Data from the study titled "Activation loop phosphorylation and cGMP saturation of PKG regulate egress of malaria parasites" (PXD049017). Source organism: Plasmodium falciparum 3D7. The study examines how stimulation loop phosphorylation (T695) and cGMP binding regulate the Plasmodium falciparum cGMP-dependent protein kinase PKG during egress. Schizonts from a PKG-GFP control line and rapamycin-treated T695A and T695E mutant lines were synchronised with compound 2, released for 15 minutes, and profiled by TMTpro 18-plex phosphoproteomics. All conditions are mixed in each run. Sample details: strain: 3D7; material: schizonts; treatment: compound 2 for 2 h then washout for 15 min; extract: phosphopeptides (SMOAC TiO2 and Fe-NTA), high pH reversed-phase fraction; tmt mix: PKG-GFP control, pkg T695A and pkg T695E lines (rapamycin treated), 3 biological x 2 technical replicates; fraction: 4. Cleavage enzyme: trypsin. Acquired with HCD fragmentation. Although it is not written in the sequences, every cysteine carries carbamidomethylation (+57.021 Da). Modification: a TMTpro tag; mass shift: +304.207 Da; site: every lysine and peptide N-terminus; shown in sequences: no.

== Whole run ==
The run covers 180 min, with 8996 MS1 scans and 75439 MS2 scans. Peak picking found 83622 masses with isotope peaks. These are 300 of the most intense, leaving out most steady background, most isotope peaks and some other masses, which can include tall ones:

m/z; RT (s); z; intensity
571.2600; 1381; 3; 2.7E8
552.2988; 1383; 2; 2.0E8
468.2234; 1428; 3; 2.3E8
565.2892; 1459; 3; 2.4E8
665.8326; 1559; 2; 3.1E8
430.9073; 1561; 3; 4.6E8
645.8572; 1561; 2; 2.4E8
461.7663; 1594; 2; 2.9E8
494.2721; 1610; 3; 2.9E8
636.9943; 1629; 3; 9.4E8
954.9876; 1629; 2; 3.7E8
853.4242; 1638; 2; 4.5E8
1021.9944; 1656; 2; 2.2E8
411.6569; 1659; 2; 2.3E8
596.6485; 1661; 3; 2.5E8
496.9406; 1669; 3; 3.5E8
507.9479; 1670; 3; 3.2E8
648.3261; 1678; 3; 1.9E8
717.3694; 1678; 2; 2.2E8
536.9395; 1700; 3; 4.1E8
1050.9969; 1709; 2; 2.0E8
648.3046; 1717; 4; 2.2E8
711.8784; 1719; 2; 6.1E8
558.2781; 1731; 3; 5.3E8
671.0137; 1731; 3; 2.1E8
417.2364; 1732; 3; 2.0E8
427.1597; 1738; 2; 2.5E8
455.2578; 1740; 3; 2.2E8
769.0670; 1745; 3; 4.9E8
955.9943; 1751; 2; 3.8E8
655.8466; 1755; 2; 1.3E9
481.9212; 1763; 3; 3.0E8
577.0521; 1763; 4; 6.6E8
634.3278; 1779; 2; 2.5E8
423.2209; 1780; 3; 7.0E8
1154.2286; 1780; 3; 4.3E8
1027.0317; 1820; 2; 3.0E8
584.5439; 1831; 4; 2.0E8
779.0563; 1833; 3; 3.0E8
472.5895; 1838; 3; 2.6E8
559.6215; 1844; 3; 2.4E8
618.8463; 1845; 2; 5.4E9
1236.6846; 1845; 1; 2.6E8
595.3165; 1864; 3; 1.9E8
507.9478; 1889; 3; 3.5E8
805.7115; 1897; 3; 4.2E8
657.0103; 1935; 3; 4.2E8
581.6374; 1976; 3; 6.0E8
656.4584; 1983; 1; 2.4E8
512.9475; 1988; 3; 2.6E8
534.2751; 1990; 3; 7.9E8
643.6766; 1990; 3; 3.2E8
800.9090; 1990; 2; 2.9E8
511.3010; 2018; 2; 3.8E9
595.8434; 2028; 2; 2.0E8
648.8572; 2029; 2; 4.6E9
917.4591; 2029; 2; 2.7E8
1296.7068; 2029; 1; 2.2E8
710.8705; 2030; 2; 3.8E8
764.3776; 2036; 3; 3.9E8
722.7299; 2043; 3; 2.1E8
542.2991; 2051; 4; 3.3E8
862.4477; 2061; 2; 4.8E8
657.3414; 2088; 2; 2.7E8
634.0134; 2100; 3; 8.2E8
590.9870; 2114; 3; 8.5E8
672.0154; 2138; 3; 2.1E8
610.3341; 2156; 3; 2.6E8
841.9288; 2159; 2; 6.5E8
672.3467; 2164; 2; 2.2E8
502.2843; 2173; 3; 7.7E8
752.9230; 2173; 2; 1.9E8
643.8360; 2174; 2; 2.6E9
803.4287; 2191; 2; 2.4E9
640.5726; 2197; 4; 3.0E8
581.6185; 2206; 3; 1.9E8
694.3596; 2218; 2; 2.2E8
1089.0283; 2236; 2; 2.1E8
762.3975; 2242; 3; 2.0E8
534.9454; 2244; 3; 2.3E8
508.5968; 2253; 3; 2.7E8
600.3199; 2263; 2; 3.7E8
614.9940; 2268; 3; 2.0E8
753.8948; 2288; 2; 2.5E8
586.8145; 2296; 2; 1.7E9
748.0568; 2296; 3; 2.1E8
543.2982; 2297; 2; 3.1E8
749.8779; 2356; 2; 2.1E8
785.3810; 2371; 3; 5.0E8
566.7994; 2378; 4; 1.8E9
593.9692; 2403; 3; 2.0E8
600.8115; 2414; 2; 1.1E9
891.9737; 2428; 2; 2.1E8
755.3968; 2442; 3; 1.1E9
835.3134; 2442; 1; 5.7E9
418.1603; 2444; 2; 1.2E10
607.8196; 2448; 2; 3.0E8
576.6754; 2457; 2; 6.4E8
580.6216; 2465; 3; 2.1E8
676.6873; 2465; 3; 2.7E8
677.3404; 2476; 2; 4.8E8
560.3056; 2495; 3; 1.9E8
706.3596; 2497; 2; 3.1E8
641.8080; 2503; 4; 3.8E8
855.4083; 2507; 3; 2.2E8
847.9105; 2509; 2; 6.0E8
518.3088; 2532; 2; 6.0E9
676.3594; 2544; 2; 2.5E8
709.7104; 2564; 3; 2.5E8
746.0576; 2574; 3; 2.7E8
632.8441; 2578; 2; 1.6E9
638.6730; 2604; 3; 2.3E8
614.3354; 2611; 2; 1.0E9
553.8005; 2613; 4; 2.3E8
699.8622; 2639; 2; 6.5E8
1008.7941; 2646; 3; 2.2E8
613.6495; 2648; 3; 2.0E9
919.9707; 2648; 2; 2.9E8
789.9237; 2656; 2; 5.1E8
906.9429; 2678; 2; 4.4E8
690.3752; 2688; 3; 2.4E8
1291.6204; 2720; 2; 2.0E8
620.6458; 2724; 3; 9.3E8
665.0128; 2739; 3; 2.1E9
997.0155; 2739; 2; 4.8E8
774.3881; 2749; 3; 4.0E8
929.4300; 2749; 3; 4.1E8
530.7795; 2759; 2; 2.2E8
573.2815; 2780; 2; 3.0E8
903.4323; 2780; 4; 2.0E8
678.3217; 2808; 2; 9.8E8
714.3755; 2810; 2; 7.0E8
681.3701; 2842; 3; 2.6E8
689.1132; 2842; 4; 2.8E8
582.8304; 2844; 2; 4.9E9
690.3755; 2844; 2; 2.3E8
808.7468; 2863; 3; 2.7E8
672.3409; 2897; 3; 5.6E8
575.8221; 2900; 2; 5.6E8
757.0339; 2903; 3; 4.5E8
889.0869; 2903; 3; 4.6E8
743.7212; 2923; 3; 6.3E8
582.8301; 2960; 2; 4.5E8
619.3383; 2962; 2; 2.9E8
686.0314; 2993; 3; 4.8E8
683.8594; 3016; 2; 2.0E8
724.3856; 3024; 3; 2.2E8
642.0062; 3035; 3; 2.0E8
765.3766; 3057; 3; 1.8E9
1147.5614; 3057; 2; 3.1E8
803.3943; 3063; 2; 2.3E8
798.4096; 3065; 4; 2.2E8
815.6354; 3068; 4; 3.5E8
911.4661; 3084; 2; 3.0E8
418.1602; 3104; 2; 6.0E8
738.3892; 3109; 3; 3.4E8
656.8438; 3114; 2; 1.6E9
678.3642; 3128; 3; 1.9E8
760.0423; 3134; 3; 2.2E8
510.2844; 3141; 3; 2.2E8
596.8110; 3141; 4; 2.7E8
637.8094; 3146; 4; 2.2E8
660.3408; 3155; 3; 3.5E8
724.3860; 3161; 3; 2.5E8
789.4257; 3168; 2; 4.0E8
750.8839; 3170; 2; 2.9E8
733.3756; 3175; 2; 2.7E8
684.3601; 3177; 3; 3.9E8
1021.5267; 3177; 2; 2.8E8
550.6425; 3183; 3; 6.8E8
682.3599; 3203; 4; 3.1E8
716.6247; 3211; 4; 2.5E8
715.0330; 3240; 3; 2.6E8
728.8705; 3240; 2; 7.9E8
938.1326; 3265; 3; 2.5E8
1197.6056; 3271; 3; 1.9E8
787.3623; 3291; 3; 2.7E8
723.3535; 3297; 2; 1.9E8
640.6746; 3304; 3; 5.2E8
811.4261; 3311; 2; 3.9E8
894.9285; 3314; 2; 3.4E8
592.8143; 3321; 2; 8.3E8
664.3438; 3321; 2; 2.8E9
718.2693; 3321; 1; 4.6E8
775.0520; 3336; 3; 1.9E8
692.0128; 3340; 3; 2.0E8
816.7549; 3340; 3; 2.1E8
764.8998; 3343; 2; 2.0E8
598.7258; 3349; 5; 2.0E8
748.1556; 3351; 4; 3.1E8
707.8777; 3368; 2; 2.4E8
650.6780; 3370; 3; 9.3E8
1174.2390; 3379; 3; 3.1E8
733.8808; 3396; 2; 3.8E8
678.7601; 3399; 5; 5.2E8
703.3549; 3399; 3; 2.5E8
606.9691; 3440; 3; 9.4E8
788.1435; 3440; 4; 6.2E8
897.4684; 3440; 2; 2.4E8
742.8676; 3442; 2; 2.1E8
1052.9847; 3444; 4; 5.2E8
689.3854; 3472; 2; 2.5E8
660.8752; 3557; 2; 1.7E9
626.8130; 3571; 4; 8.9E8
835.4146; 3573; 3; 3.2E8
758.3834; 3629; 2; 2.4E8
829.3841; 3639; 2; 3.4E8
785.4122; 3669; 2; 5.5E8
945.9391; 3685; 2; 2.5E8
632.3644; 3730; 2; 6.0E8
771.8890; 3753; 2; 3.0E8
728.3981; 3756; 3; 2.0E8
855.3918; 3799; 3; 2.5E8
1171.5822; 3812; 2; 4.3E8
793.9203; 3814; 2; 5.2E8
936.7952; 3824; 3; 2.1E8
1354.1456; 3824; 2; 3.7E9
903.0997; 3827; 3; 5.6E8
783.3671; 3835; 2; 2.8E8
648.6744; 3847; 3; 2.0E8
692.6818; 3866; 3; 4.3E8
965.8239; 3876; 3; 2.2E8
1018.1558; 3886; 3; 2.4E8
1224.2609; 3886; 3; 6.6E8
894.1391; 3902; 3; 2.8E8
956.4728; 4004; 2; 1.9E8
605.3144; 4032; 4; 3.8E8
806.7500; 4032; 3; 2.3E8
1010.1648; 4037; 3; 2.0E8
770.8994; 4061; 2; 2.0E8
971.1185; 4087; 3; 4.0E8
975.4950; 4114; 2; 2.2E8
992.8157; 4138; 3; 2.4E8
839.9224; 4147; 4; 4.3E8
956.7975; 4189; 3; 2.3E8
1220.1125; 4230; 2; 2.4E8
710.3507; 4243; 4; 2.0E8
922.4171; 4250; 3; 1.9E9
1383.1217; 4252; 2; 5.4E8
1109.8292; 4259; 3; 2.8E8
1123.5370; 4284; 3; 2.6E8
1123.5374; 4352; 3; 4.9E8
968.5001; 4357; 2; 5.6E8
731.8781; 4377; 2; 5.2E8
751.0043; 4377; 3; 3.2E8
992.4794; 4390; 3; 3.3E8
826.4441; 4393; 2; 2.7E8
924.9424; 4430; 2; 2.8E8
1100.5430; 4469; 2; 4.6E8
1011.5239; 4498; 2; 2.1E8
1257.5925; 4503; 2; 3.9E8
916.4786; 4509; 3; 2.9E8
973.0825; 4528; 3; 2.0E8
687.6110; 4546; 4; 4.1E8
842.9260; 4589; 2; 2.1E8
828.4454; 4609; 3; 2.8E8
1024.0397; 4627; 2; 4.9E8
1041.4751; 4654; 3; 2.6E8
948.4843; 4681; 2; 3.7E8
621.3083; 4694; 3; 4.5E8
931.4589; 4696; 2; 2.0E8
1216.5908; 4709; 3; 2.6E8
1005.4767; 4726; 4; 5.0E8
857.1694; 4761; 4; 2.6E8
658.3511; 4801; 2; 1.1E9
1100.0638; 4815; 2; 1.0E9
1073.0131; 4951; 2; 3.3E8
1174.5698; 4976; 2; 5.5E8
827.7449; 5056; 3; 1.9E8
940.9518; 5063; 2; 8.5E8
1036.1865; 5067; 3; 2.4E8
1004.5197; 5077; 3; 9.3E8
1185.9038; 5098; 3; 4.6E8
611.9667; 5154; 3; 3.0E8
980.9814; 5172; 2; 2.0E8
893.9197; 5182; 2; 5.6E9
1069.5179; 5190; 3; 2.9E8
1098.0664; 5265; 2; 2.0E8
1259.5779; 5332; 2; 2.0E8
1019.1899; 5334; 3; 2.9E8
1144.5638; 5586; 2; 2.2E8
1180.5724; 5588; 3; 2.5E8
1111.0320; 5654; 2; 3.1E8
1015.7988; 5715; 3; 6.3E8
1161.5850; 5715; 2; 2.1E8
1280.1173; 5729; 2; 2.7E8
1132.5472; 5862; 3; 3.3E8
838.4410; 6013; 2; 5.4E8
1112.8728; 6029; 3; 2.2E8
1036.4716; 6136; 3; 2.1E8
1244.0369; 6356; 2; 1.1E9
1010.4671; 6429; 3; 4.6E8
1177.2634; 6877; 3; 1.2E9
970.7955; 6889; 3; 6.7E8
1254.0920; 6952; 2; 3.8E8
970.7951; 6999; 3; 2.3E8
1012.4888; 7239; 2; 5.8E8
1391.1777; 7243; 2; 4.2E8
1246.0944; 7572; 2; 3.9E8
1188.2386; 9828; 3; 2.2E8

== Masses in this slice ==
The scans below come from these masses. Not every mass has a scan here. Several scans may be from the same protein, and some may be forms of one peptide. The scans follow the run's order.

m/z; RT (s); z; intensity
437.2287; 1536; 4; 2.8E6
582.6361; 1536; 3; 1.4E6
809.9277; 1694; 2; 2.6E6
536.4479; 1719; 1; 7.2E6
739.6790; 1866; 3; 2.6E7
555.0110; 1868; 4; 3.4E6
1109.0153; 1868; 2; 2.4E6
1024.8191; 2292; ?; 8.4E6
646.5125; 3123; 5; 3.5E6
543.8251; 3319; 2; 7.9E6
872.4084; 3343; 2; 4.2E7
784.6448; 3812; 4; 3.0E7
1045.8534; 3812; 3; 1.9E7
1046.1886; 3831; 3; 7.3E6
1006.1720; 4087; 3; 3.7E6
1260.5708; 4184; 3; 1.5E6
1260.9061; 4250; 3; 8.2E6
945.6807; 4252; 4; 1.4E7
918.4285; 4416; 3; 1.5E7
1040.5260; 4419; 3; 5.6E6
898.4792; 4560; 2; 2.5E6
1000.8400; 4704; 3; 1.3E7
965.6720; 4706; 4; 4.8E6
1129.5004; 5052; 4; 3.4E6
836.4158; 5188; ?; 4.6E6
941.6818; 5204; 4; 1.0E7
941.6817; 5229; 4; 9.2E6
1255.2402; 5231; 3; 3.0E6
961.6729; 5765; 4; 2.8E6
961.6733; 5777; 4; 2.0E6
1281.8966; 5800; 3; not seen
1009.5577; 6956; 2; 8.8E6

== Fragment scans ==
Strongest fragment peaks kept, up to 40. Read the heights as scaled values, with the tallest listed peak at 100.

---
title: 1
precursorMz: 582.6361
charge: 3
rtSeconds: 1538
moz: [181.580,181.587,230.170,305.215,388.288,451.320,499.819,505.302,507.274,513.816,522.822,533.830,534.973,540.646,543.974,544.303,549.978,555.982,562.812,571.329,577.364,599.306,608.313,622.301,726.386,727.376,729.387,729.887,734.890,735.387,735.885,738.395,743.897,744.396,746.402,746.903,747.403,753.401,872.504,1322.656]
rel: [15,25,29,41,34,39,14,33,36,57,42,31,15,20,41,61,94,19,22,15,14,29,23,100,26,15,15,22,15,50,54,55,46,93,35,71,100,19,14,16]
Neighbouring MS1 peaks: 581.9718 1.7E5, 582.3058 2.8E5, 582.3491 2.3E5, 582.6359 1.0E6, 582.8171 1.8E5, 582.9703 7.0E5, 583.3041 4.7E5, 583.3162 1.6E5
Interpreted peaks: 451.320 (y1), 562.812 (y6^2), 507.274 (b2), 622.301 (b3), 577.364 (y3-98), 513.816 (y6-98^2), 571.329 (y7-98^2), 599.306 (b8-98^2), 549.978 (p-98^3), 305.215 (cleaved tag)
Ranked matches: {"SDDHRRGS(+79.97)K": "99%"}
Source protein: U1 small nuclear ribonucleoprotein 70 kDa homolog, putative (PF3D7_1367100, Q8ID37)

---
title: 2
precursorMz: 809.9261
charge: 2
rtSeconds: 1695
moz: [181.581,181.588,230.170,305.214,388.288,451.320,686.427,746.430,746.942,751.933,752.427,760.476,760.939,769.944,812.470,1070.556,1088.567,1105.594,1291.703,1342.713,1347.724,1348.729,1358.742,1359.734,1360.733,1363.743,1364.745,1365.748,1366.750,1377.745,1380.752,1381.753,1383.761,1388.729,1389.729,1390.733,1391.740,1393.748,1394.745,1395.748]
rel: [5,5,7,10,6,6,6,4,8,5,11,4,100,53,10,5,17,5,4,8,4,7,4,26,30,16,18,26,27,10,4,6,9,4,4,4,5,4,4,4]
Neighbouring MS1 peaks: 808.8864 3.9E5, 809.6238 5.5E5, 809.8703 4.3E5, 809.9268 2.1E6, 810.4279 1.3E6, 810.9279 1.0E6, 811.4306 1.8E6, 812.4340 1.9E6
Interpreted peaks: 451.320 (y1), 686.427 (b4), 812.470 (b6-98), 1070.556 (b8-98), 760.939 (p-98^2), 305.214 (cleaved tag)
Ranked matches: {"GPARGS(+79.97)EEK": "80%", "something else": "20%"}
Source protein: U1 small nuclear ribonucleoprotein 70 kDa homolog, putative (PF3D7_1367100, Q8ID37), if the peptide is right

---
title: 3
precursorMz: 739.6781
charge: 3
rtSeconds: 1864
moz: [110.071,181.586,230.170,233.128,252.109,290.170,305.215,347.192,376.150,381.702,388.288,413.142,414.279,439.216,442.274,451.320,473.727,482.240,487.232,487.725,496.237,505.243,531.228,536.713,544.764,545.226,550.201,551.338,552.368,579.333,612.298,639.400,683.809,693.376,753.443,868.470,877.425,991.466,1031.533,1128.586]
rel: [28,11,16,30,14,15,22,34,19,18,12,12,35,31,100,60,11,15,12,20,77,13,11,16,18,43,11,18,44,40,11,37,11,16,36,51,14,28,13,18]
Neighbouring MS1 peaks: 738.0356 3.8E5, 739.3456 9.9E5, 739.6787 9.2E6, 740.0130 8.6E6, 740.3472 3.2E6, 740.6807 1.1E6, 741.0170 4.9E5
Interpreted peaks: 451.320 (y1), 552.368 (y2), 639.400 (y3), 753.443 (y4), 868.470 (y5), 1031.533 (y6), 1128.586 (y7), 442.274 (b1), 579.333 (b2), 290.170 (b2^2), 693.376 (b3), 347.192 (b3^2), 545.226 (b6^2), 381.702 (b4-98^2), 877.425 (b5-98), 439.216 (b5-98^2), 991.466 (b6-98), 496.237 (b6-98^2), 536.713 (b6-17^2), 544.764 (b7-98^2), 683.809 (b9-98^2), 414.279 (a1), 551.338 (a2), 252.109 (internal-HN), 376.150 (internal-PYD), 110.071 (immonium H), 305.215 (cleaved tag)
Ranked matches: {"HHNS(+79.97)DNPYDNSTK": "99%"}
Source protein: U1 small nuclear ribonucleoprotein 70 kDa homolog, putative (PF3D7_1367100, Q8ID37)

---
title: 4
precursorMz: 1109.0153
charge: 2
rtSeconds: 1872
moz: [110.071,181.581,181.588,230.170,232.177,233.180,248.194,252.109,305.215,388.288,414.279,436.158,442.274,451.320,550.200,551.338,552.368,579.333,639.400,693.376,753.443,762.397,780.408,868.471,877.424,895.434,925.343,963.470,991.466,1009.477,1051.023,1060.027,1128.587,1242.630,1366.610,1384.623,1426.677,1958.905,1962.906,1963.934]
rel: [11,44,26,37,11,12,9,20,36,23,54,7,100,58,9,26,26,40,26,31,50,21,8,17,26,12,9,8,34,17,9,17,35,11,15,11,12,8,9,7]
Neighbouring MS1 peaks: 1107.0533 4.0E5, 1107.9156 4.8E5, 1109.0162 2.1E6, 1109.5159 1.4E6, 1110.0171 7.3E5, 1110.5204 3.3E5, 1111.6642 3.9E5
The same neutral mass as scan 3, in a different charge state and at about the same time. The peaks in common include that scan's b2, b3, y1, y2, y3, y4, y5 and y7.
Interpreted peaks: 451.320 (y1), 552.368 (y2), 639.400 (y3), 753.443 (y4), 868.471 (y5), 1128.587 (y7), 1242.630 (y8), 442.274 (b1), 579.333 (b2), 693.376 (b3), 1426.677 (y10-98), 762.397 (b4-98), 877.424 (b5-98), 991.466 (b6-98), 1366.610 (b9-98), 414.279 (a1), 551.338 (a2), 1060.027 (p-98^2), 252.109 (internal-HN), 110.071 (immonium H), 305.215 (cleaved tag)
Ranked matches: {"HHNS(+79.97)DNPYDNSTK": "99%"}
Source protein: U1 small nuclear ribonucleoprotein 70 kDa homolog, putative (PF3D7_1367100, Q8ID37)

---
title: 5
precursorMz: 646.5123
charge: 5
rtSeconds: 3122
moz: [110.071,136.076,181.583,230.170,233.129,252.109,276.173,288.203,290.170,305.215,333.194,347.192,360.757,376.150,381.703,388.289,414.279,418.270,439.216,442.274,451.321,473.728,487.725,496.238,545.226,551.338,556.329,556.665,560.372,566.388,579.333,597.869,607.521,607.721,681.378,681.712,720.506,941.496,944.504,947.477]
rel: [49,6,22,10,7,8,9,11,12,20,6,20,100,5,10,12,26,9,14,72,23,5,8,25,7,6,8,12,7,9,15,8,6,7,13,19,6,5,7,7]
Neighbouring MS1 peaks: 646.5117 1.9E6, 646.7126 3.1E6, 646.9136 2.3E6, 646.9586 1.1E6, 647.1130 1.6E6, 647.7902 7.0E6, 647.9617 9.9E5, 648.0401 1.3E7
Against scan 4, the neutral mass is about 1011.51 Da heavier. Recurring here: that scan's b1, b2 and y1.
Interpreted peaks: 451.321 (y1), 720.506 (y3), 360.757 (y3^2), 418.270 (y4^2), 442.274 (b1), 579.333 (b2), 290.170 (b2^2), 347.192 (b3^2), 545.226 (b6^2), 381.703 (b4-98^2), 439.216 (b5-98^2), 496.238 (b6-98^2), 414.279 (a1), 551.338 (a2), 252.109 (internal-HN), 376.150 (internal-PYD), 110.071 (immonium H), 136.076 (immonium Y), 305.215 (cleaved tag)
Ranked matches: {"HHNS(+79.97)DNPYDNS(+79.97)TKDDIRK": "50%", "HHNS(+79.97)DNPYDNST(+79.97)KDDIRK": "25%", "HHNS(+79.97)DNPY(+79.97)DNSTKDDIRK": "20%"}
Source protein: U1 small nuclear ribonucleoprotein 70 kDa homolog, putative (PF3D7_1367100, Q8ID37)

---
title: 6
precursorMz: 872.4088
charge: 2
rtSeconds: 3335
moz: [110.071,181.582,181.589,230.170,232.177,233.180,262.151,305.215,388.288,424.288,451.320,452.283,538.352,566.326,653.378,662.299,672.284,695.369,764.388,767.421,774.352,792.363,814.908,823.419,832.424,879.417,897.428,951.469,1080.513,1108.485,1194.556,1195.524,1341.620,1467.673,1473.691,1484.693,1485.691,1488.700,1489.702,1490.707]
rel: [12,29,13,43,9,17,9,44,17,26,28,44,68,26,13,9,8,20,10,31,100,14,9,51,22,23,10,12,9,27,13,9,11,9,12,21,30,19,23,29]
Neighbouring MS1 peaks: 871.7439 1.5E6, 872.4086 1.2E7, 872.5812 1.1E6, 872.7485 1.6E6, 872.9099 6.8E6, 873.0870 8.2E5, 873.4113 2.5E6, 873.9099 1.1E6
Interpreted peaks: 451.320 (y1), 538.352 (y2), 653.378 (y3), 767.421 (y4), 452.283 (b1), 566.326 (b2), 695.369 (b3), 951.469 (y6-98), 1080.513 (y7-98), 1194.556 (y8-98), 764.388 (b4-98), 879.417 (b5-98), 1108.485 (b7-98), 1195.524 (b8-98), 424.288 (a1), 823.419 (p-98^2), 305.215 (cleaved tag)
Ranked matches: {"FNES(+79.97)DNDSK": "99%"}
Source protein: U4/U6.U5 tri-snRNP-associated protein 2, putative (PF3D7_1317000, Q8I6Z8)

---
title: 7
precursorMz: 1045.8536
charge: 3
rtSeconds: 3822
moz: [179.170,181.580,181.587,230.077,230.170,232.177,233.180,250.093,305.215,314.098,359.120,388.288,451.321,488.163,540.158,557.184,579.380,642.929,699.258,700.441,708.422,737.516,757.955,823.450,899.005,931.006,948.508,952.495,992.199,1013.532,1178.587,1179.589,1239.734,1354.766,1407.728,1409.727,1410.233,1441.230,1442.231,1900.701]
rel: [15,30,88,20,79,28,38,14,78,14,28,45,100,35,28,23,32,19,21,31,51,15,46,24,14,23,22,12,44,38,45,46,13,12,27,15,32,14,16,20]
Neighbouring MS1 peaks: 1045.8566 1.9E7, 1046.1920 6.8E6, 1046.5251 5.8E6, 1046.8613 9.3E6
Interpreted peaks: 451.321 (y1), 579.380 (y2), 708.422 (y3), 823.450 (y4), 952.495 (y5), 1178.587 (y7), 737.516 (b1), 642.929 (b3^2), 700.441 (b4^2), 757.955 (b5^2), 305.215 (cleaved tag), 1179.589 (y7 iso1)
Ranked matches: {"KKDDDM(+15.99)S(+79.97)EPEEDEQK": "99%"}
Source protein: U4/U6.U5 tri-snRNP-associated protein 2, putative (PF3D7_1317000, Q8I6Z8)

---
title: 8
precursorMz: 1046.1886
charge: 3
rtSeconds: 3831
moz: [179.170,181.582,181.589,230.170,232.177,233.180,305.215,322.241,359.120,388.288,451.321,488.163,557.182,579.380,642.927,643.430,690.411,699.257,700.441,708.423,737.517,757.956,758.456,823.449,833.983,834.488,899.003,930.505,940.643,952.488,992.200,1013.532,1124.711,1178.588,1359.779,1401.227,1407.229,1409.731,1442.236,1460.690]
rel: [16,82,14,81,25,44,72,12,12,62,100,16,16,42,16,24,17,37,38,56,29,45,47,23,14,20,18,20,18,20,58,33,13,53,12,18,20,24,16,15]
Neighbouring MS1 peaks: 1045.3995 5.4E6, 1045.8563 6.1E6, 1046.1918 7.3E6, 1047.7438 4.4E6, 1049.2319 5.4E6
Interpreted peaks: 451.321 (y1), 579.380 (y2), 708.423 (y3), 823.449 (y4), 952.488 (y5), 1178.588 (y7), 737.517 (b1), 642.927 (b3^2), 700.441 (b4^2), 757.956 (b5^2), 690.411 (y3-18), 930.505 (b8-98^2), 305.215 (cleaved tag), 643.430 (b3^2 iso1), 758.456 (b5^2 iso1)
Ranked matches: {"KKDDDM(+15.99)S(+79.97)EPEEDEQK with an M+1 precursor": "99%"}
Source protein: U4/U6.U5 tri-snRNP-associated protein 2, putative (PF3D7_1317000, Q8I6Z8)

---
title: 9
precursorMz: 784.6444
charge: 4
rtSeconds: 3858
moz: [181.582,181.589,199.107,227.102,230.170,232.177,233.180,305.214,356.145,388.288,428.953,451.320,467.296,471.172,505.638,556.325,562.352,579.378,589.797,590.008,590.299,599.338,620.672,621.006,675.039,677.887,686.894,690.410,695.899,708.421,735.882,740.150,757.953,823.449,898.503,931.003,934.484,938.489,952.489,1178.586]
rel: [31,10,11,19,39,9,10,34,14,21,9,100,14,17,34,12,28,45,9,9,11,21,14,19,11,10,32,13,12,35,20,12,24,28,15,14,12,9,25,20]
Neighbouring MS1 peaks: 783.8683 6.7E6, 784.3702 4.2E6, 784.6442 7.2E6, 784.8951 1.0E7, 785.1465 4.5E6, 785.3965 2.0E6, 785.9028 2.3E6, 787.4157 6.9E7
Same neutral mass as scan 7, at another charge. Recurring here: scan 7's b5^2, y1, y2, y3, y4, y5 and y7.
Interpreted peaks: 451.320 (y1), 579.378 (y2), 708.421 (y3), 823.449 (y4), 952.489 (y5), 1178.586 (y7), 589.797 (y7^2), 428.953 (b3^3), 467.296 (b4^3), 757.953 (b5^2), 505.638 (b5^3), 562.352 (y2-17), 690.410 (y3-18), 934.484 (y5-18), 199.107 (internal-EP-28), 227.102 (internal-EP), 356.145 (internal-EPE), 471.172 (internal-PEED), 305.214 (cleaved tag), 590.299 (y7^2 iso1)
Ranked matches: {"KKDDDM(+15.99)S(+79.97)EPEEDEQK": "99%"}
Source protein: U4/U6.U5 tri-snRNP-associated protein 2, putative (PF3D7_1317000, Q8I6Z8)

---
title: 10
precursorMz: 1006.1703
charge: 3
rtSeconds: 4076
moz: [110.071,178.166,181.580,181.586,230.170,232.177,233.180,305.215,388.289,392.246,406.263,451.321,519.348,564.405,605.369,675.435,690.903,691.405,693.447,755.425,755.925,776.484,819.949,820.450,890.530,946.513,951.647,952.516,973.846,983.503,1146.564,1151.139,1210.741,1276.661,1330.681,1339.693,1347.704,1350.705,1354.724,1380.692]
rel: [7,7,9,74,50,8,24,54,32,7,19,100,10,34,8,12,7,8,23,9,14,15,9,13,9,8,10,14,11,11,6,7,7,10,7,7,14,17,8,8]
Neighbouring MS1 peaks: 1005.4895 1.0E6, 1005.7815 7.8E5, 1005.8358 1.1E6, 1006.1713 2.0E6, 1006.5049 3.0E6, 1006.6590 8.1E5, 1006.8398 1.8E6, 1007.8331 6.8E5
Interpreted peaks: 451.321 (y1), 564.405 (y2), 693.447 (y3), 406.263 (b1), 519.348 (b2), 951.647 (b3), 605.369 (b5^2), 690.903 (b7^2), 755.425 (b8^2), 819.949 (b9^2), 675.435 (y3-18), 776.484 (y4-64), 890.530 (y5-64), 305.215 (cleaved tag), 691.405 (b7^2 iso1), 755.925 (b8^2 iso1), 820.450 (b9^2 iso1)
Ranked matches: {"TIKEEGNEES(+79.97)QENM(+15.99)ELK": "99%"}
Source protein: U4/U6.U5 tri-snRNP-associated protein 2, putative (PF3D7_1317000, Q8I6Z8)

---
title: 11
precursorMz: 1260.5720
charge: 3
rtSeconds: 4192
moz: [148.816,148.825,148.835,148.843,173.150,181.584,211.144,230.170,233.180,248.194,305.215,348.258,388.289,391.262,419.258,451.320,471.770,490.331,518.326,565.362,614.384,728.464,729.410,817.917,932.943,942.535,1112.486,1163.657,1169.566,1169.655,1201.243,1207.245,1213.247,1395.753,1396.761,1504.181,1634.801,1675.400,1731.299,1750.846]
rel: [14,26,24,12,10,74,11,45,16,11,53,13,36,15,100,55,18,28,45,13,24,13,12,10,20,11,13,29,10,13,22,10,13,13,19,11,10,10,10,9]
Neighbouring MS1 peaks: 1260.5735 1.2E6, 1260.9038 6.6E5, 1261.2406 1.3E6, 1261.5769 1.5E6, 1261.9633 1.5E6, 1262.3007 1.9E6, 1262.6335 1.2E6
Interpreted peaks: 451.320 (y1), 614.384 (y2), 729.410 (y3), 419.258 (b1), 518.326 (b2), 728.464 (b4), 391.262 (a1), 490.331 (a2), 305.215 (cleaved tag)
Ranked matches: {"NVPLY(+79.97)NERNNDDDEDDGISSTM(+15.99)RDYK": "25%", "NVPLYNERNNDDDEDDGISS(+79.97)TM(+15.99)RDYK": "15%", "NVPLYNERNNDDDEDDGIS(+79.97)STM(+15.99)RDYK": "10%", "NVPLYNERNNDDDEDDGISST(+79.97)M(+15.99)RDYK": "5%", "something else": "45%"}
Source protein: U1 small nuclear ribonucleoprotein 70 kDa homolog, putative (PF3D7_1367100, Q8ID37), if the peptide is right

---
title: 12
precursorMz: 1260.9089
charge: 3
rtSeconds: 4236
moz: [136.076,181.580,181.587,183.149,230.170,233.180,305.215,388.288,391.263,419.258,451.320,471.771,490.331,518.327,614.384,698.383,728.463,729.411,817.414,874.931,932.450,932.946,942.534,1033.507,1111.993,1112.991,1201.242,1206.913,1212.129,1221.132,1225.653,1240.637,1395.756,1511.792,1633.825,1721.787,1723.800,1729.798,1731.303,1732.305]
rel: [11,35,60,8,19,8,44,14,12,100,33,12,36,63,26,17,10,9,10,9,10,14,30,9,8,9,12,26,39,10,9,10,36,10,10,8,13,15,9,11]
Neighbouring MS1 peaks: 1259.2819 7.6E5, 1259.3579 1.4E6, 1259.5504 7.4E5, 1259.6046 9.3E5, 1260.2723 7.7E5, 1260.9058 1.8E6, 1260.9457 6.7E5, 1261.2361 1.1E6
Interpreted peaks: 451.320 (y1), 614.384 (y2), 729.411 (y3), 419.258 (b1), 518.327 (b2), 728.463 (b4), 1633.825 (b11), 817.414 (b11^2), 874.931 (b12^2), 932.450 (b13^2), 1111.993 (b16^2), 391.263 (a1), 490.331 (a2), 136.076 (immonium Y), 305.215 (cleaved tag), 932.946 (b13^2 iso1)
Ranked matches: {"NVPLYNERNNDDDEDDGISS(+79.97)TM(+15.99)RDYK with an M+1 precursor": "40%", "NVPLYNERNNDDDEDDGIS(+79.97)STM(+15.99)RDYK with an M+1 precursor": "30%", "NVPLYNERNNDDDEDDGISST(+79.97)M(+15.99)RDYK with an M+1 precursor": "15%"}
Source protein: U1 small nuclear ribonucleoprotein 70 kDa homolog, putative (PF3D7_1367100, Q8ID37)

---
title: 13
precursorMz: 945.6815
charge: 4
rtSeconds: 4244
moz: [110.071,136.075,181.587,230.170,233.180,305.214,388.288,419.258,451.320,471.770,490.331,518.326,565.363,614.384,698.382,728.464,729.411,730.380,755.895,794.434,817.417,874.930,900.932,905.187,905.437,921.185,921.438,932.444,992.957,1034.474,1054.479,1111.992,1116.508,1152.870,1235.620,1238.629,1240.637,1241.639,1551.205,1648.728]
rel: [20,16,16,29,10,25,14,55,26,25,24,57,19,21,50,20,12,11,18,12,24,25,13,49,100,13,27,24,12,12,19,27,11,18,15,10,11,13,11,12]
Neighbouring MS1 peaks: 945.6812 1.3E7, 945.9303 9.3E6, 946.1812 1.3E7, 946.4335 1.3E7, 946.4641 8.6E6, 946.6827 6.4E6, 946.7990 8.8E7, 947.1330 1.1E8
Interpreted peaks: 451.320 (y1), 614.384 (y2), 729.411 (y3), 419.258 (b1), 518.326 (b2), 728.464 (b4), 817.417 (b11^2), 874.930 (b12^2), 932.444 (b13^2), 1054.479 (b15^2), 1111.992 (b16^2), 730.380 (y10-98^2), 490.331 (a2), 921.185 (p-98^4), 136.075 (immonium Y), 305.214 (cleaved tag), 921.438 (p-98^4 iso1)
Ranked matches: {"NVPLYNERNNDDDEDDGISS(+79.97)TM(+15.99)RDYK": "35%", "NVPLYNERNNDDDEDDGIS(+79.97)STM(+15.99)RDYK": "35%", "NVPLYNERNNDDDEDDGISST(+79.97)M(+15.99)RDYK": "20%"}
Source protein: U1 small nuclear ribonucleoprotein 70 kDa homolog, putative (PF3D7_1367100, Q8ID37)

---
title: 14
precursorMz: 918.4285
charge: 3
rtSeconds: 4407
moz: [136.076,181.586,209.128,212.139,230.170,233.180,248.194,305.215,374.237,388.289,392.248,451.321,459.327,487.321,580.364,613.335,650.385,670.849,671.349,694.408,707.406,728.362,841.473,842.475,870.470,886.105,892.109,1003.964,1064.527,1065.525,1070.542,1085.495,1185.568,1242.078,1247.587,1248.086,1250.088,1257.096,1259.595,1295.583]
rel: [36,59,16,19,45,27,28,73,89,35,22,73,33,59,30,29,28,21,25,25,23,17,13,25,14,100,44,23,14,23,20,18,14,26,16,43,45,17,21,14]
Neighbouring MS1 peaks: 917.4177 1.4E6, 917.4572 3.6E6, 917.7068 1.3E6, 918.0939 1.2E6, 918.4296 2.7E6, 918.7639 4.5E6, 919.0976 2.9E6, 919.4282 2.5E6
Interpreted peaks: 451.321 (y1), 580.364 (y2), 694.408 (y3), 841.473 (y4), 613.335 (y7^2), 670.849 (y8^2), 728.362 (y9^2), 487.321 (b2-98), 650.385 (b3-98), 707.406 (b4-98), 870.470 (b5-98), 136.076 (immonium Y), 305.215 (cleaved tag), 671.349 (y8^2 iso1)
Ranked matches: {"S(+79.97)IYGYTNDDDNNRFNEK": "99%"}
Source protein: Epsin-like protein, putative (PF3D7_1245800, Q8I4X4)

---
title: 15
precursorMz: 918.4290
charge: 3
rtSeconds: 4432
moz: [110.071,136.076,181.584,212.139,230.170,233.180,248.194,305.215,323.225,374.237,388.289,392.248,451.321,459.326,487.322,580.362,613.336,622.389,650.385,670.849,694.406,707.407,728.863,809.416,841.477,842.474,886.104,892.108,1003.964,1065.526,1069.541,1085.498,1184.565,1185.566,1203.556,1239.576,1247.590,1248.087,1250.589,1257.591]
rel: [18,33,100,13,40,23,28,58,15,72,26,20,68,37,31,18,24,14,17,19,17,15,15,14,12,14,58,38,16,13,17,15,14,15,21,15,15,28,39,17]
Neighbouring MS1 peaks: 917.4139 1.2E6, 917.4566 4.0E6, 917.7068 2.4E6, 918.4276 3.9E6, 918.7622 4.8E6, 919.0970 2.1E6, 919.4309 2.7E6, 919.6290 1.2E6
Same precursor as scan 14 and at about the same time. Recurring here: that scan's y1, y2, y3, y4, y7^2 and y8^2.
Interpreted peaks: 451.321 (y1), 580.362 (y2), 694.406 (y3), 841.477 (y4), 613.336 (y7^2), 670.849 (y8^2), 487.322 (b2-98), 650.385 (b3-98), 707.407 (b4-98), 136.076 (immonium Y), 305.215 (cleaved tag)
Ranked matches: {"S(+79.97)IYGYTNDDDNNRFNEK": "99%"}
Source protein: Epsin-like protein, putative (PF3D7_1245800, Q8I4X4)

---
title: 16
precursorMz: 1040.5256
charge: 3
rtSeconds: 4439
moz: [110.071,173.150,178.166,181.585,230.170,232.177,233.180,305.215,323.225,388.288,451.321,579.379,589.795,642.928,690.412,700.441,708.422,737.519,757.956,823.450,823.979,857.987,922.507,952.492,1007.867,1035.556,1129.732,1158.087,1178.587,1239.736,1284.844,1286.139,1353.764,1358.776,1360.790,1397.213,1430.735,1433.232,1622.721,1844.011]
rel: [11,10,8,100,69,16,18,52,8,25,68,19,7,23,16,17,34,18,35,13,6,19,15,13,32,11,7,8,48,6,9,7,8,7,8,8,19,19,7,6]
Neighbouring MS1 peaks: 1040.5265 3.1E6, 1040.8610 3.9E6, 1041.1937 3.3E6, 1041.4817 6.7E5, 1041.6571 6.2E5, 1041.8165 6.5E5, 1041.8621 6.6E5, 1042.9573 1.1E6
Against scan 7, this peptide measures about 15.98 Da lighter. Recurring here: that scan's b4^2, b5^2, y1, y2, y3, y4, y5 and y7.
Interpreted peaks: 451.321 (y1), 579.379 (y2), 708.422 (y3), 823.450 (y4), 952.492 (y5), 1178.587 (y7), 589.795 (y7^2), 737.519 (b1), 1284.844 (b3), 642.928 (b3^2), 700.441 (b4^2), 757.956 (b5^2), 690.412 (y3-18), 1622.721 (y11-98), 857.987 (b7-98^2), 1844.011 (b8-98), 922.507 (b8-98^2), 1035.556 (b10-98^2), 1286.139 (b14-98^2), 1007.867 (p-98^3), 305.215 (cleaved tag)
Ranked matches: {"KKDDDMS(+79.97)EPEEDEQK": "99%"}
Source protein: U4/U6.U5 tri-snRNP-associated protein 2, putative (PF3D7_1317000, Q8I6Z8)

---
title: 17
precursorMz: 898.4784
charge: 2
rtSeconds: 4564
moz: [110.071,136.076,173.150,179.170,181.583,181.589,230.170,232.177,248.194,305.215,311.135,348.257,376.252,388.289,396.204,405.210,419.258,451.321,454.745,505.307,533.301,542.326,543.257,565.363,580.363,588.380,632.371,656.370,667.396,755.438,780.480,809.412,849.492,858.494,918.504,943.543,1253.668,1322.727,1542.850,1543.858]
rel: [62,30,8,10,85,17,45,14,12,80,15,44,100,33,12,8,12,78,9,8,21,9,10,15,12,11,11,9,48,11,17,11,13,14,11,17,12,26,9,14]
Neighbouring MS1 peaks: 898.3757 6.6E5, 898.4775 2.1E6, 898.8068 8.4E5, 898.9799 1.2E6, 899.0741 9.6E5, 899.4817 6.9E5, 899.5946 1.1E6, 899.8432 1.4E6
Interpreted peaks: 451.321 (y1), 580.363 (y2), 667.396 (y3), 780.480 (y4), 943.543 (y5), 376.252 (b1), 1322.727 (y9-98), 542.326 (b3-98), 656.370 (b4-98), 755.438 (b5-98), 918.504 (b6-98), 348.257 (a1), 849.492 (p-98^2), 136.076 (immonium Y), 305.215 (cleaved tag)
Ranked matches: {"APS(+79.97)NVYISEK": "99%"}
Source protein: Small ribosomal subunit assembling AARP2 protein (PF3D7_0106700, Q8I275)

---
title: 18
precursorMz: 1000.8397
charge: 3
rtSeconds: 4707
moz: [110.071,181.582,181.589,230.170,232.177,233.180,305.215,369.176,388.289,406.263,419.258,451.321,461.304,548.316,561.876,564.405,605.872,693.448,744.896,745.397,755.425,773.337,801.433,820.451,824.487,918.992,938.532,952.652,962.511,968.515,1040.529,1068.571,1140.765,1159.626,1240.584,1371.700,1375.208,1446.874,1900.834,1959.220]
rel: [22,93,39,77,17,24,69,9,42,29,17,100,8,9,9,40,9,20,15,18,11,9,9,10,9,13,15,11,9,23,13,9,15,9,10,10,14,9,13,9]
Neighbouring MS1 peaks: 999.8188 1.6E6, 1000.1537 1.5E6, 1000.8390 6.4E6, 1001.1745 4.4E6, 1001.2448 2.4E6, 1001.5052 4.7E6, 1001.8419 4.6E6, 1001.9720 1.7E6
Against scan 10, the neutral mass is about 15.99 Da lighter. Shared peaks include that scan's b1, b8^2, y1, y2 and y3.
Interpreted peaks: 451.321 (y1), 564.405 (y2), 693.448 (y3), 824.487 (y4), 938.532 (y5), 406.263 (b1), 755.425 (b8^2), 305.215 (cleaved tag)
Ranked matches: {"TIKEEGNEES(+79.97)QENMELK": "90%"}
Source protein: U4/U6.U5 tri-snRNP-associated protein 2, putative (PF3D7_1317000, Q8I6Z8)

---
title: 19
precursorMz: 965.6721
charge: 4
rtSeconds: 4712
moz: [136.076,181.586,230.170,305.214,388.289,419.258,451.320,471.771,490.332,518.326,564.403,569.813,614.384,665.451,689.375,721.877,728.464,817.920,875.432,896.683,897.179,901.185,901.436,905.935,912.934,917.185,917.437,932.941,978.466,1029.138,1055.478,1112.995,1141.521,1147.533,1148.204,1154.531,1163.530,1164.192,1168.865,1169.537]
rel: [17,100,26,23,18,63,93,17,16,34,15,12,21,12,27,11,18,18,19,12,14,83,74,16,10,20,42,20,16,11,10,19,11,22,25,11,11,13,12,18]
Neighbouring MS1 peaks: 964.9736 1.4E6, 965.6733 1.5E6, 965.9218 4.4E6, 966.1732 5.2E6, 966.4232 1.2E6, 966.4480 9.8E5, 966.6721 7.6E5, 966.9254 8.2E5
Interpreted peaks: 451.320 (y1), 614.384 (y2), 419.258 (b1), 518.326 (b2), 728.464 (b4), 490.332 (a2), 136.076 (immonium Y), 305.214 (cleaved tag)
Ranked matches: {"NVPLY(+79.97)NERNNDDDEDDGISS(+79.97)TM(+15.99)RDYK": "15%", "NVPLY(+79.97)NERNNDDDEDDGIS(+79.97)STM(+15.99)RDYK": "15%", "NVPLYNERNNDDDEDDGIS(+79.97)S(+79.97)TM(+15.99)RDYK": "10%", "NVPLY(+79.97)NERNNDDDEDDGISST(+79.97)M(+15.99)RDYK": "10%", "something else": "50%"}
Source protein: U1 small nuclear ribonucleoprotein 70 kDa homolog, putative (PF3D7_1367100, Q8ID37), if the peptide is right

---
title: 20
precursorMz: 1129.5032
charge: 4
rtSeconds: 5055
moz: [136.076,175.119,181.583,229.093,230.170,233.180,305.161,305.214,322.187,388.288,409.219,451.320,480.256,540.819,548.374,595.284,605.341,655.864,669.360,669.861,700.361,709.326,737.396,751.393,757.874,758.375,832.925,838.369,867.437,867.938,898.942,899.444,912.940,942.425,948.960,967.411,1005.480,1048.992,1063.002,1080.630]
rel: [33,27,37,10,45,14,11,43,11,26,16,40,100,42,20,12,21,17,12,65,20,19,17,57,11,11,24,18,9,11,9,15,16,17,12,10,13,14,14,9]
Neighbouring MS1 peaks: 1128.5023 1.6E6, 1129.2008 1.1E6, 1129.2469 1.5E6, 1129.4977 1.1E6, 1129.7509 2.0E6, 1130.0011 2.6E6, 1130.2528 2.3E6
Interpreted peaks: 175.119 (y1), 322.187 (y2), 409.219 (y3), 480.256 (y4), 595.284 (y5), 709.326 (y6), 838.369 (y7), 967.411 (y8), 700.361 (y9^2), 757.874 (y10^2), 1080.630 (b4), 540.819 (b4^2), 605.341 (b5^2), 669.861 (b6^2), 751.393 (b7^2), 832.925 (b8^2), 912.940 (b9^2), 1005.480 (b11^2), 305.161 (y2-17), 229.093 (internal-NN), 136.076 (immonium Y), 305.214 (cleaved tag), 758.375 (y10^2 iso1)
Ranked matches: {"KNNDEEYYCANNVTIS(+79.97)S(+79.97)DDDKEENDASFR": "45%", "KNNDEEYYCANNVT(+79.97)ISS(+79.97)DDDKEENDASFR": "30%", "KNNDEEYYCANNVT(+79.97)IS(+79.97)SDDDKEENDASFR": "25%"}
Source protein: Small ribosomal subunit assembling AARP2 protein (PF3D7_0106700, Q8I275)

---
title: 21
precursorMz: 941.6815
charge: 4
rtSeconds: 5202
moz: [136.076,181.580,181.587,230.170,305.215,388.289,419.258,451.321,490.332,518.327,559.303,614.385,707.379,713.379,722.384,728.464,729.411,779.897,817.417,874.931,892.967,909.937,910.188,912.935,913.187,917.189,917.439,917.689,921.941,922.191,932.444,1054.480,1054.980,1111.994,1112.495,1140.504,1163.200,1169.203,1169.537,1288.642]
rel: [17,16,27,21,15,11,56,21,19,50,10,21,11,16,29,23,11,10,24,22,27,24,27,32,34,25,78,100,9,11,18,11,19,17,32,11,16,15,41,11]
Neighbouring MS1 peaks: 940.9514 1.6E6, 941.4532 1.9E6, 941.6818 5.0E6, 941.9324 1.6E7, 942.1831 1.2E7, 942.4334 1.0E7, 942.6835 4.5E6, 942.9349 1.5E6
Interpreted peaks: 451.321 (y1), 614.385 (y2), 729.411 (y3), 559.303 (y6^2), 419.258 (b1), 518.327 (b2), 728.464 (b4), 817.417 (b11^2), 874.931 (b12^2), 932.444 (b13^2), 1054.480 (b15^2), 1111.994 (b16^2), 1140.504 (b17^2), 722.384 (y10-98^2), 779.897 (y11-98^2), 490.332 (a2), 917.189 (p-98^4), 136.076 (immonium Y), 305.215 (cleaved tag), 917.439 (p-98^4 iso1), 917.689 (p-98^4 iso2), 1054.980 (b15^2 iso1), 1112.495 (b16^2 iso1)
Ranked matches: {"NVPLYNERNNDDDEDDGISS(+79.97)TMRDYK": "65%", "NVPLYNERNNDDDEDDGIS(+79.97)STMRDYK": "30%"}
Source protein: U1 small nuclear ribonucleoprotein 70 kDa homolog, putative (PF3D7_1367100, Q8ID37)

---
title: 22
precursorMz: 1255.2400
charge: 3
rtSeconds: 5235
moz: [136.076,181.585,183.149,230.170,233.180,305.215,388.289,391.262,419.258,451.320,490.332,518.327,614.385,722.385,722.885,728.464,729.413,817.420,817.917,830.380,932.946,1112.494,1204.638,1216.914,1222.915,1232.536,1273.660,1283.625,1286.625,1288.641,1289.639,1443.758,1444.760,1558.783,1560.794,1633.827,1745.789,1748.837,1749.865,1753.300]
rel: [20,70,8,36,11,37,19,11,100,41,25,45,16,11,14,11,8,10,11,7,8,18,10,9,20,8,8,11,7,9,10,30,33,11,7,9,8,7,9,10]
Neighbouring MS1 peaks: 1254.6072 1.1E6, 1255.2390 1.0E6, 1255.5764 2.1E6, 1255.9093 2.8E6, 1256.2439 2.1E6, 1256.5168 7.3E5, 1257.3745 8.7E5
Interpreted peaks: 451.320 (y1), 614.385 (y2), 729.413 (y3), 1204.638 (y7), 419.258 (b1), 518.327 (b2), 728.464 (b4), 1633.827 (b11), 817.420 (b11^2), 1273.660 (y8-98), 1443.758 (y10-98), 722.385 (y10-98^2), 1558.783 (y11-98), 391.262 (a1), 490.332 (a2), 136.076 (immonium Y), 305.215 (cleaved tag), 722.885 (y10-98^2 iso1), 817.917 (b11^2 iso1), 1444.760 (y10-98 iso1)
Ranked matches: {"NVPLYNERNNDDDEDDGIS(+79.97)STMRDYK": "80%", "NVPLYNERNNDDDEDDGISS(+79.97)TMRDYK": "5%", "something else": "15%"}
Source protein: U1 small nuclear ribonucleoprotein 70 kDa homolog, putative (PF3D7_1367100, Q8ID37)

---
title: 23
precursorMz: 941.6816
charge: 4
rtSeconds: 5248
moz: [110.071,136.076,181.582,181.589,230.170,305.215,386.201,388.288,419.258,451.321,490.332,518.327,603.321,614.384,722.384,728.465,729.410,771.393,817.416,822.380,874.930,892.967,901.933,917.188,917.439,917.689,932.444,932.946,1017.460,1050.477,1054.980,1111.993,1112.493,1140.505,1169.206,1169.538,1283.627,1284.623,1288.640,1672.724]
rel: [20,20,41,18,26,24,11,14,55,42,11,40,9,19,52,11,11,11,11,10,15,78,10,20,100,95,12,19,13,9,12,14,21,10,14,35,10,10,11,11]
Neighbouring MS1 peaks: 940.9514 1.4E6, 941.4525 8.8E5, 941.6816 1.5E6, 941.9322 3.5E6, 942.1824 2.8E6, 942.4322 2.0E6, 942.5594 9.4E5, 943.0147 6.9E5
Interpreted peaks: 451.321 (y1), 614.384 (y2), 729.410 (y3), 419.258 (b1), 518.327 (b2), 728.465 (b4), 817.416 (b11^2), 874.930 (b12^2), 932.444 (b13^2), 1111.993 (b16^2), 1140.505 (b17^2), 722.384 (y10-98^2), 901.933 (y13-98^2), 490.332 (a2), 917.188 (p-98^4), 136.076 (immonium Y), 305.215 (cleaved tag), 932.946 (b13^2 iso1), 1112.493 (b16^2 iso1)
Ranked matches: {"NVPLYNERNNDDDEDDGISS(+79.97)TMRDYK": "40%", "NVPLYNERNNDDDEDDGIS(+79.97)STMRDYK": "30%", "NVPLYNERNNDDDEDDGISST(+79.97)MRDYK": "20%"}
Source protein: U1 small nuclear ribonucleoprotein 70 kDa homolog, putative (PF3D7_1367100, Q8ID37)

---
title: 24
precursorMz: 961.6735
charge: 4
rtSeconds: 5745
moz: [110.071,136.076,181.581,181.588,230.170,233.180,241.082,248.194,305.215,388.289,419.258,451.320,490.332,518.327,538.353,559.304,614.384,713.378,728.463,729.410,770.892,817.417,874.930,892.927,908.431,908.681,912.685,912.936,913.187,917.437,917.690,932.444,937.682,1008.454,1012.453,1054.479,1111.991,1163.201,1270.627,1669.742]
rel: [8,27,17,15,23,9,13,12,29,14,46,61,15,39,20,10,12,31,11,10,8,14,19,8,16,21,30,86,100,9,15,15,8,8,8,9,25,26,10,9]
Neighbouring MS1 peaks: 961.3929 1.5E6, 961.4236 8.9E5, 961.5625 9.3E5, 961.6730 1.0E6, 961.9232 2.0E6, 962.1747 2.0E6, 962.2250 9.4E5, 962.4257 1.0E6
Interpreted peaks: 451.320 (y1), 614.384 (y2), 729.410 (y3), 559.304 (y6^2), 419.258 (b1), 518.327 (b2), 728.463 (b4), 817.417 (b11^2), 874.930 (b12^2), 932.444 (b13^2), 1054.479 (b15^2), 1111.991 (b16^2), 490.332 (a2), 136.076 (immonium Y), 305.215 (cleaved tag)
Ranked matches: {"NVPLYNERNNDDDEDDGIS(+79.97)S(+79.97)TMRDYK": "80%", "something else": "20%"}
Source protein: U1 small nuclear ribonucleoprotein 70 kDa homolog, putative (PF3D7_1367100, Q8ID37), if the peptide is right

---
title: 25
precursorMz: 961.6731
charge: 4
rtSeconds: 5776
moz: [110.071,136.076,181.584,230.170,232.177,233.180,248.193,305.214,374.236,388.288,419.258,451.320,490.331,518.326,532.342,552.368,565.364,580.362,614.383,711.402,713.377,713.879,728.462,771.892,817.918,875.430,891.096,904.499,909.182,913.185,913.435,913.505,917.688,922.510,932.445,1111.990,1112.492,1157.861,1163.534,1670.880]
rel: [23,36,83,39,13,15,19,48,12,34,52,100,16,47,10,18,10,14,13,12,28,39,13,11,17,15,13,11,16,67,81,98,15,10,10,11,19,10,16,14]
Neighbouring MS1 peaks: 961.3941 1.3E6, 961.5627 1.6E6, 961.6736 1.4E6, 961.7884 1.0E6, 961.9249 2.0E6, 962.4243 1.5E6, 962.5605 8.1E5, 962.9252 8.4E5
Interpreted peaks: 451.320 (y1), 614.383 (y2), 419.258 (b1), 518.326 (b2), 728.462 (b4), 932.445 (b13^2), 1111.990 (b16^2), 711.402 (y3-18), 490.331 (a2), 136.076 (immonium Y), 305.214 (cleaved tag), 1112.492 (b16^2 iso1)
Ranked matches: {"NVPLYNERNNDDDEDDGIS(+79.97)S(+79.97)TMRDYK": "45%", "NVPLYNERNNDDDEDDGISS(+79.97)T(+79.97)MRDYK": "20%", "NVPLYNERNNDDDEDDGIS(+79.97)ST(+79.97)MRDYK": "20%", "something else": "15%"}
Source protein: U1 small nuclear ribonucleoprotein 70 kDa homolog, putative (PF3D7_1367100, Q8ID37)

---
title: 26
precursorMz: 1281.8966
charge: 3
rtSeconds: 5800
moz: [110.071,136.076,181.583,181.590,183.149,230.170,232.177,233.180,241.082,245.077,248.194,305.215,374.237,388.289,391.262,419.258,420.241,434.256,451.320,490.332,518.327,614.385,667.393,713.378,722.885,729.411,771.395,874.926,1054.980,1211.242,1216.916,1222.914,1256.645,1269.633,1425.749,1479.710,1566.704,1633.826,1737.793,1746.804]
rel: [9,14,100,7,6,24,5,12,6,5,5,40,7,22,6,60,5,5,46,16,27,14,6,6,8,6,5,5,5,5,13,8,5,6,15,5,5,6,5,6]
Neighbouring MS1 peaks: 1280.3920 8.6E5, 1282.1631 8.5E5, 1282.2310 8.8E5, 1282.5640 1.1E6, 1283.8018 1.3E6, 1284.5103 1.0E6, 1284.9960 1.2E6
Interpreted peaks: 451.320 (y1), 614.385 (y2), 729.411 (y3), 419.258 (b1), 518.327 (b2), 1633.826 (b11), 874.926 (b12^2), 434.256 (y4-18^2), 391.262 (a1), 490.332 (a2), 136.076 (immonium Y), 305.215 (cleaved tag)
Ranked matches: {"NVPLYNERNNDDDEDDGIS(+79.97)S(+79.97)TMRDYK": "45%", "NVPLYNERNNDDDEDDGISS(+79.97)T(+79.97)MRDYK": "25%", "NVPLYNERNNDDDEDDGIS(+79.97)ST(+79.97)MRDYK": "20%"}
Source protein: U1 small nuclear ribonucleoprotein 70 kDa homolog, putative (PF3D7_1367100, Q8ID37)

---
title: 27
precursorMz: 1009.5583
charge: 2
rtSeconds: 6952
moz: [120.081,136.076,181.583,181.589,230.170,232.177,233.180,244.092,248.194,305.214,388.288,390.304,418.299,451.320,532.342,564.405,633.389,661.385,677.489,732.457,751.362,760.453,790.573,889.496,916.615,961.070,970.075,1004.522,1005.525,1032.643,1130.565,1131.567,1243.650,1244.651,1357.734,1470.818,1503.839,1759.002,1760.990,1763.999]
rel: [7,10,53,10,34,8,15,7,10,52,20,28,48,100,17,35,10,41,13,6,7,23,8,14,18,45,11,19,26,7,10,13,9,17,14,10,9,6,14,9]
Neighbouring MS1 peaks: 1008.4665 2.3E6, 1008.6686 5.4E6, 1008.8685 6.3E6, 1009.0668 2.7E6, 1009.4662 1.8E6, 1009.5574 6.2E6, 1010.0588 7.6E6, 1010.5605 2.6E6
Interpreted peaks: 451.320 (y1), 564.405 (y2), 677.489 (y3), 790.573 (y4), 1357.734 (y9), 418.299 (b1), 532.342 (b2), 661.385 (b3), 760.453 (b4), 889.496 (b5), 1004.522 (b6), 916.615 (y6-98), 1130.565 (b8-98), 1243.650 (b9-98), 390.304 (a1), 633.389 (a3), 732.457 (a4), 244.092 (internal-NE), 305.214 (cleaved tag), 1131.567 (b8-98 iso1)
Ranked matches: {"INEVEDGS(+79.97)LLLK": "99%"}
Source protein: U4/U6.U5 tri-snRNP-associated protein 2, putative (PF3D7_1317000, Q8I6Z8)

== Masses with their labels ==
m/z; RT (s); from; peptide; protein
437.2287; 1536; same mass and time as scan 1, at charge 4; SDDHRRGS(+79.97)K; U1 small nuclear ribonucleoprotein 70 kDa homolog, putative (Q8ID37)
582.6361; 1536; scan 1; SDDHRRGS(+79.97)K; U1 small nuclear ribonucleoprotein 70 kDa homolog, putative (Q8ID37)
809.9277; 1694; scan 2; GPARGS(+79.97)EEK (uncertain); U1 small nuclear ribonucleoprotein 70 kDa homolog, putative (Q8ID37), if the peptide is right
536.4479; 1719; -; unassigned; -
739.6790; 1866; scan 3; HHNS(+79.97)DNPYDNSTK; U1 small nuclear ribonucleoprotein 70 kDa homolog, putative (Q8ID37)
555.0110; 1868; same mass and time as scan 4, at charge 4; HHNS(+79.97)DNPYDNSTK; U1 small nuclear ribonucleoprotein 70 kDa homolog, putative (Q8ID37)
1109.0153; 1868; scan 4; HHNS(+79.97)DNPYDNSTK; U1 small nuclear ribonucleoprotein 70 kDa homolog, putative (Q8ID37)
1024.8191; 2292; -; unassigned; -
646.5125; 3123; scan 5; HHNS(+79.97)DNPYDNS(+79.97)TKDDIRK (site uncertain); U1 small nuclear ribonucleoprotein 70 kDa homolog, putative (Q8ID37)
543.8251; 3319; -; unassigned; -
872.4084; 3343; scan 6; FNES(+79.97)DNDSK; U4/U6.U5 tri-snRNP-associated protein 2, putative (Q8I6Z8)
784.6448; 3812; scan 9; KKDDDM(+15.99)S(+79.97)EPEEDEQK; U4/U6.U5 tri-snRNP-associated protein 2, putative (Q8I6Z8)
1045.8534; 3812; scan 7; KKDDDM(+15.99)S(+79.97)EPEEDEQK; U4/U6.U5 tri-snRNP-associated protein 2, putative (Q8I6Z8)
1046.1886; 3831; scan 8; KKDDDM(+15.99)S(+79.97)EPEEDEQK with an M+1 precursor; U4/U6.U5 tri-snRNP-associated protein 2, putative (Q8I6Z8)
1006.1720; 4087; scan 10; TIKEEGNEES(+79.97)QENM(+15.99)ELK; U4/U6.U5 tri-snRNP-associated protein 2, putative (Q8I6Z8)
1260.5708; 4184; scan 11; NVPLY(+79.97)NERNNDDDEDDGISSTM(+15.99)RDYK (only a guess); U1 small nuclear ribonucleoprotein 70 kDa homolog, putative (Q8ID37), if the peptide is right
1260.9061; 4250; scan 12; NVPLYNERNNDDDEDDGISS(+79.97)TM(+15.99)RDYK with an M+1 precursor (site uncertain); U1 small nuclear ribonucleoprotein 70 kDa homolog, putative (Q8ID37)
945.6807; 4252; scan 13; NVPLYNERNNDDDEDDGISS(+79.97)TM(+15.99)RDYK (site uncertain); U1 small nuclear ribonucleoprotein 70 kDa homolog, putative (Q8ID37)
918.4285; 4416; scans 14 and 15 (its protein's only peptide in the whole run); S(+79.97)IYGYTNDDDNNRFNEK; Epsin-like protein, putative (Q8I4X4) (rests on one peptide)
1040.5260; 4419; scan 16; KKDDDMS(+79.97)EPEEDEQK; U4/U6.U5 tri-snRNP-associated protein 2, putative (Q8I6Z8)
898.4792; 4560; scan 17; APS(+79.97)NVYISEK; Small ribosomal subunit assembling AARP2 protein (Q8I275)
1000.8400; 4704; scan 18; TIKEEGNEES(+79.97)QENMELK; U4/U6.U5 tri-snRNP-associated protein 2, putative (Q8I6Z8)
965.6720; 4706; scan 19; NVPLY(+79.97)NERNNDDDEDDGISS(+79.97)TM(+15.99)RDYK (only a guess); U1 small nuclear ribonucleoprotein 70 kDa homolog, putative (Q8ID37), if the peptide is right
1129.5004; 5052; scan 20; KNNDEEYYCANNVTIS(+79.97)S(+79.97)DDDKEENDASFR (site uncertain); Small ribosomal subunit assembling AARP2 protein (Q8I275)
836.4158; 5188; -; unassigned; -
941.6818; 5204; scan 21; NVPLYNERNNDDDEDDGISS(+79.97)TMRDYK (site uncertain); U1 small nuclear ribonucleoprotein 70 kDa homolog, putative (Q8ID37)
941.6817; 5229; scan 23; NVPLYNERNNDDDEDDGISS(+79.97)TMRDYK (site uncertain); U1 small nuclear ribonucleoprotein 70 kDa homolog, putative (Q8ID37)
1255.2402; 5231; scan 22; NVPLYNERNNDDDEDDGIS(+79.97)STMRDYK (site uncertain); U1 small nuclear ribonucleoprotein 70 kDa homolog, putative (Q8ID37)
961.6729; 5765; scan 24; NVPLYNERNNDDDEDDGIS(+79.97)S(+79.97)TMRDYK (uncertain); U1 small nuclear ribonucleoprotein 70 kDa homolog, putative (Q8ID37), if the peptide is right
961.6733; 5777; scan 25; NVPLYNERNNDDDEDDGIS(+79.97)S(+79.97)TMRDYK (site uncertain); U1 small nuclear ribonucleoprotein 70 kDa homolog, putative (Q8ID37)
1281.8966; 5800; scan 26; NVPLYNERNNDDDEDDGIS(+79.97)S(+79.97)TMRDYK (site uncertain); U1 small nuclear ribonucleoprotein 70 kDa homolog, putative (Q8ID37)
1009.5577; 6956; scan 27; INEVEDGS(+79.97)LLLK; U4/U6.U5 tri-snRNP-associated protein 2, putative (Q8I6Z8)

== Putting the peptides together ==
- Scans 1, 3, 4, 5, 12, 13, 21, 22, 23, 25 and 26: 4 peptides of U1 small nuclear ribonucleoprotein 70 kDa homolog, putative (PF3D7_1367100, Q8ID37). These scans cover residues 230-255, 259-267 and 371-388 of its 423 residues. Scans 2, 11, 19 and 24 may belong here too.
- Scans 6, 7, 8, 9, 10, 16, 18 and 27: 4 peptides of U4/U6.U5 tri-snRNP-associated protein 2, putative (PF3D7_1317000, Q8I6Z8). These scans cover residues 23-49 and 393-418 of its 640 residues.
- Scans 17 and 20: 2 peptides of Small ribosomal subunit assembling AARP2 protein (PF3D7_0106700, Q8I275). These scans cover residues 553-562 and 591-619 of its 1434 residues.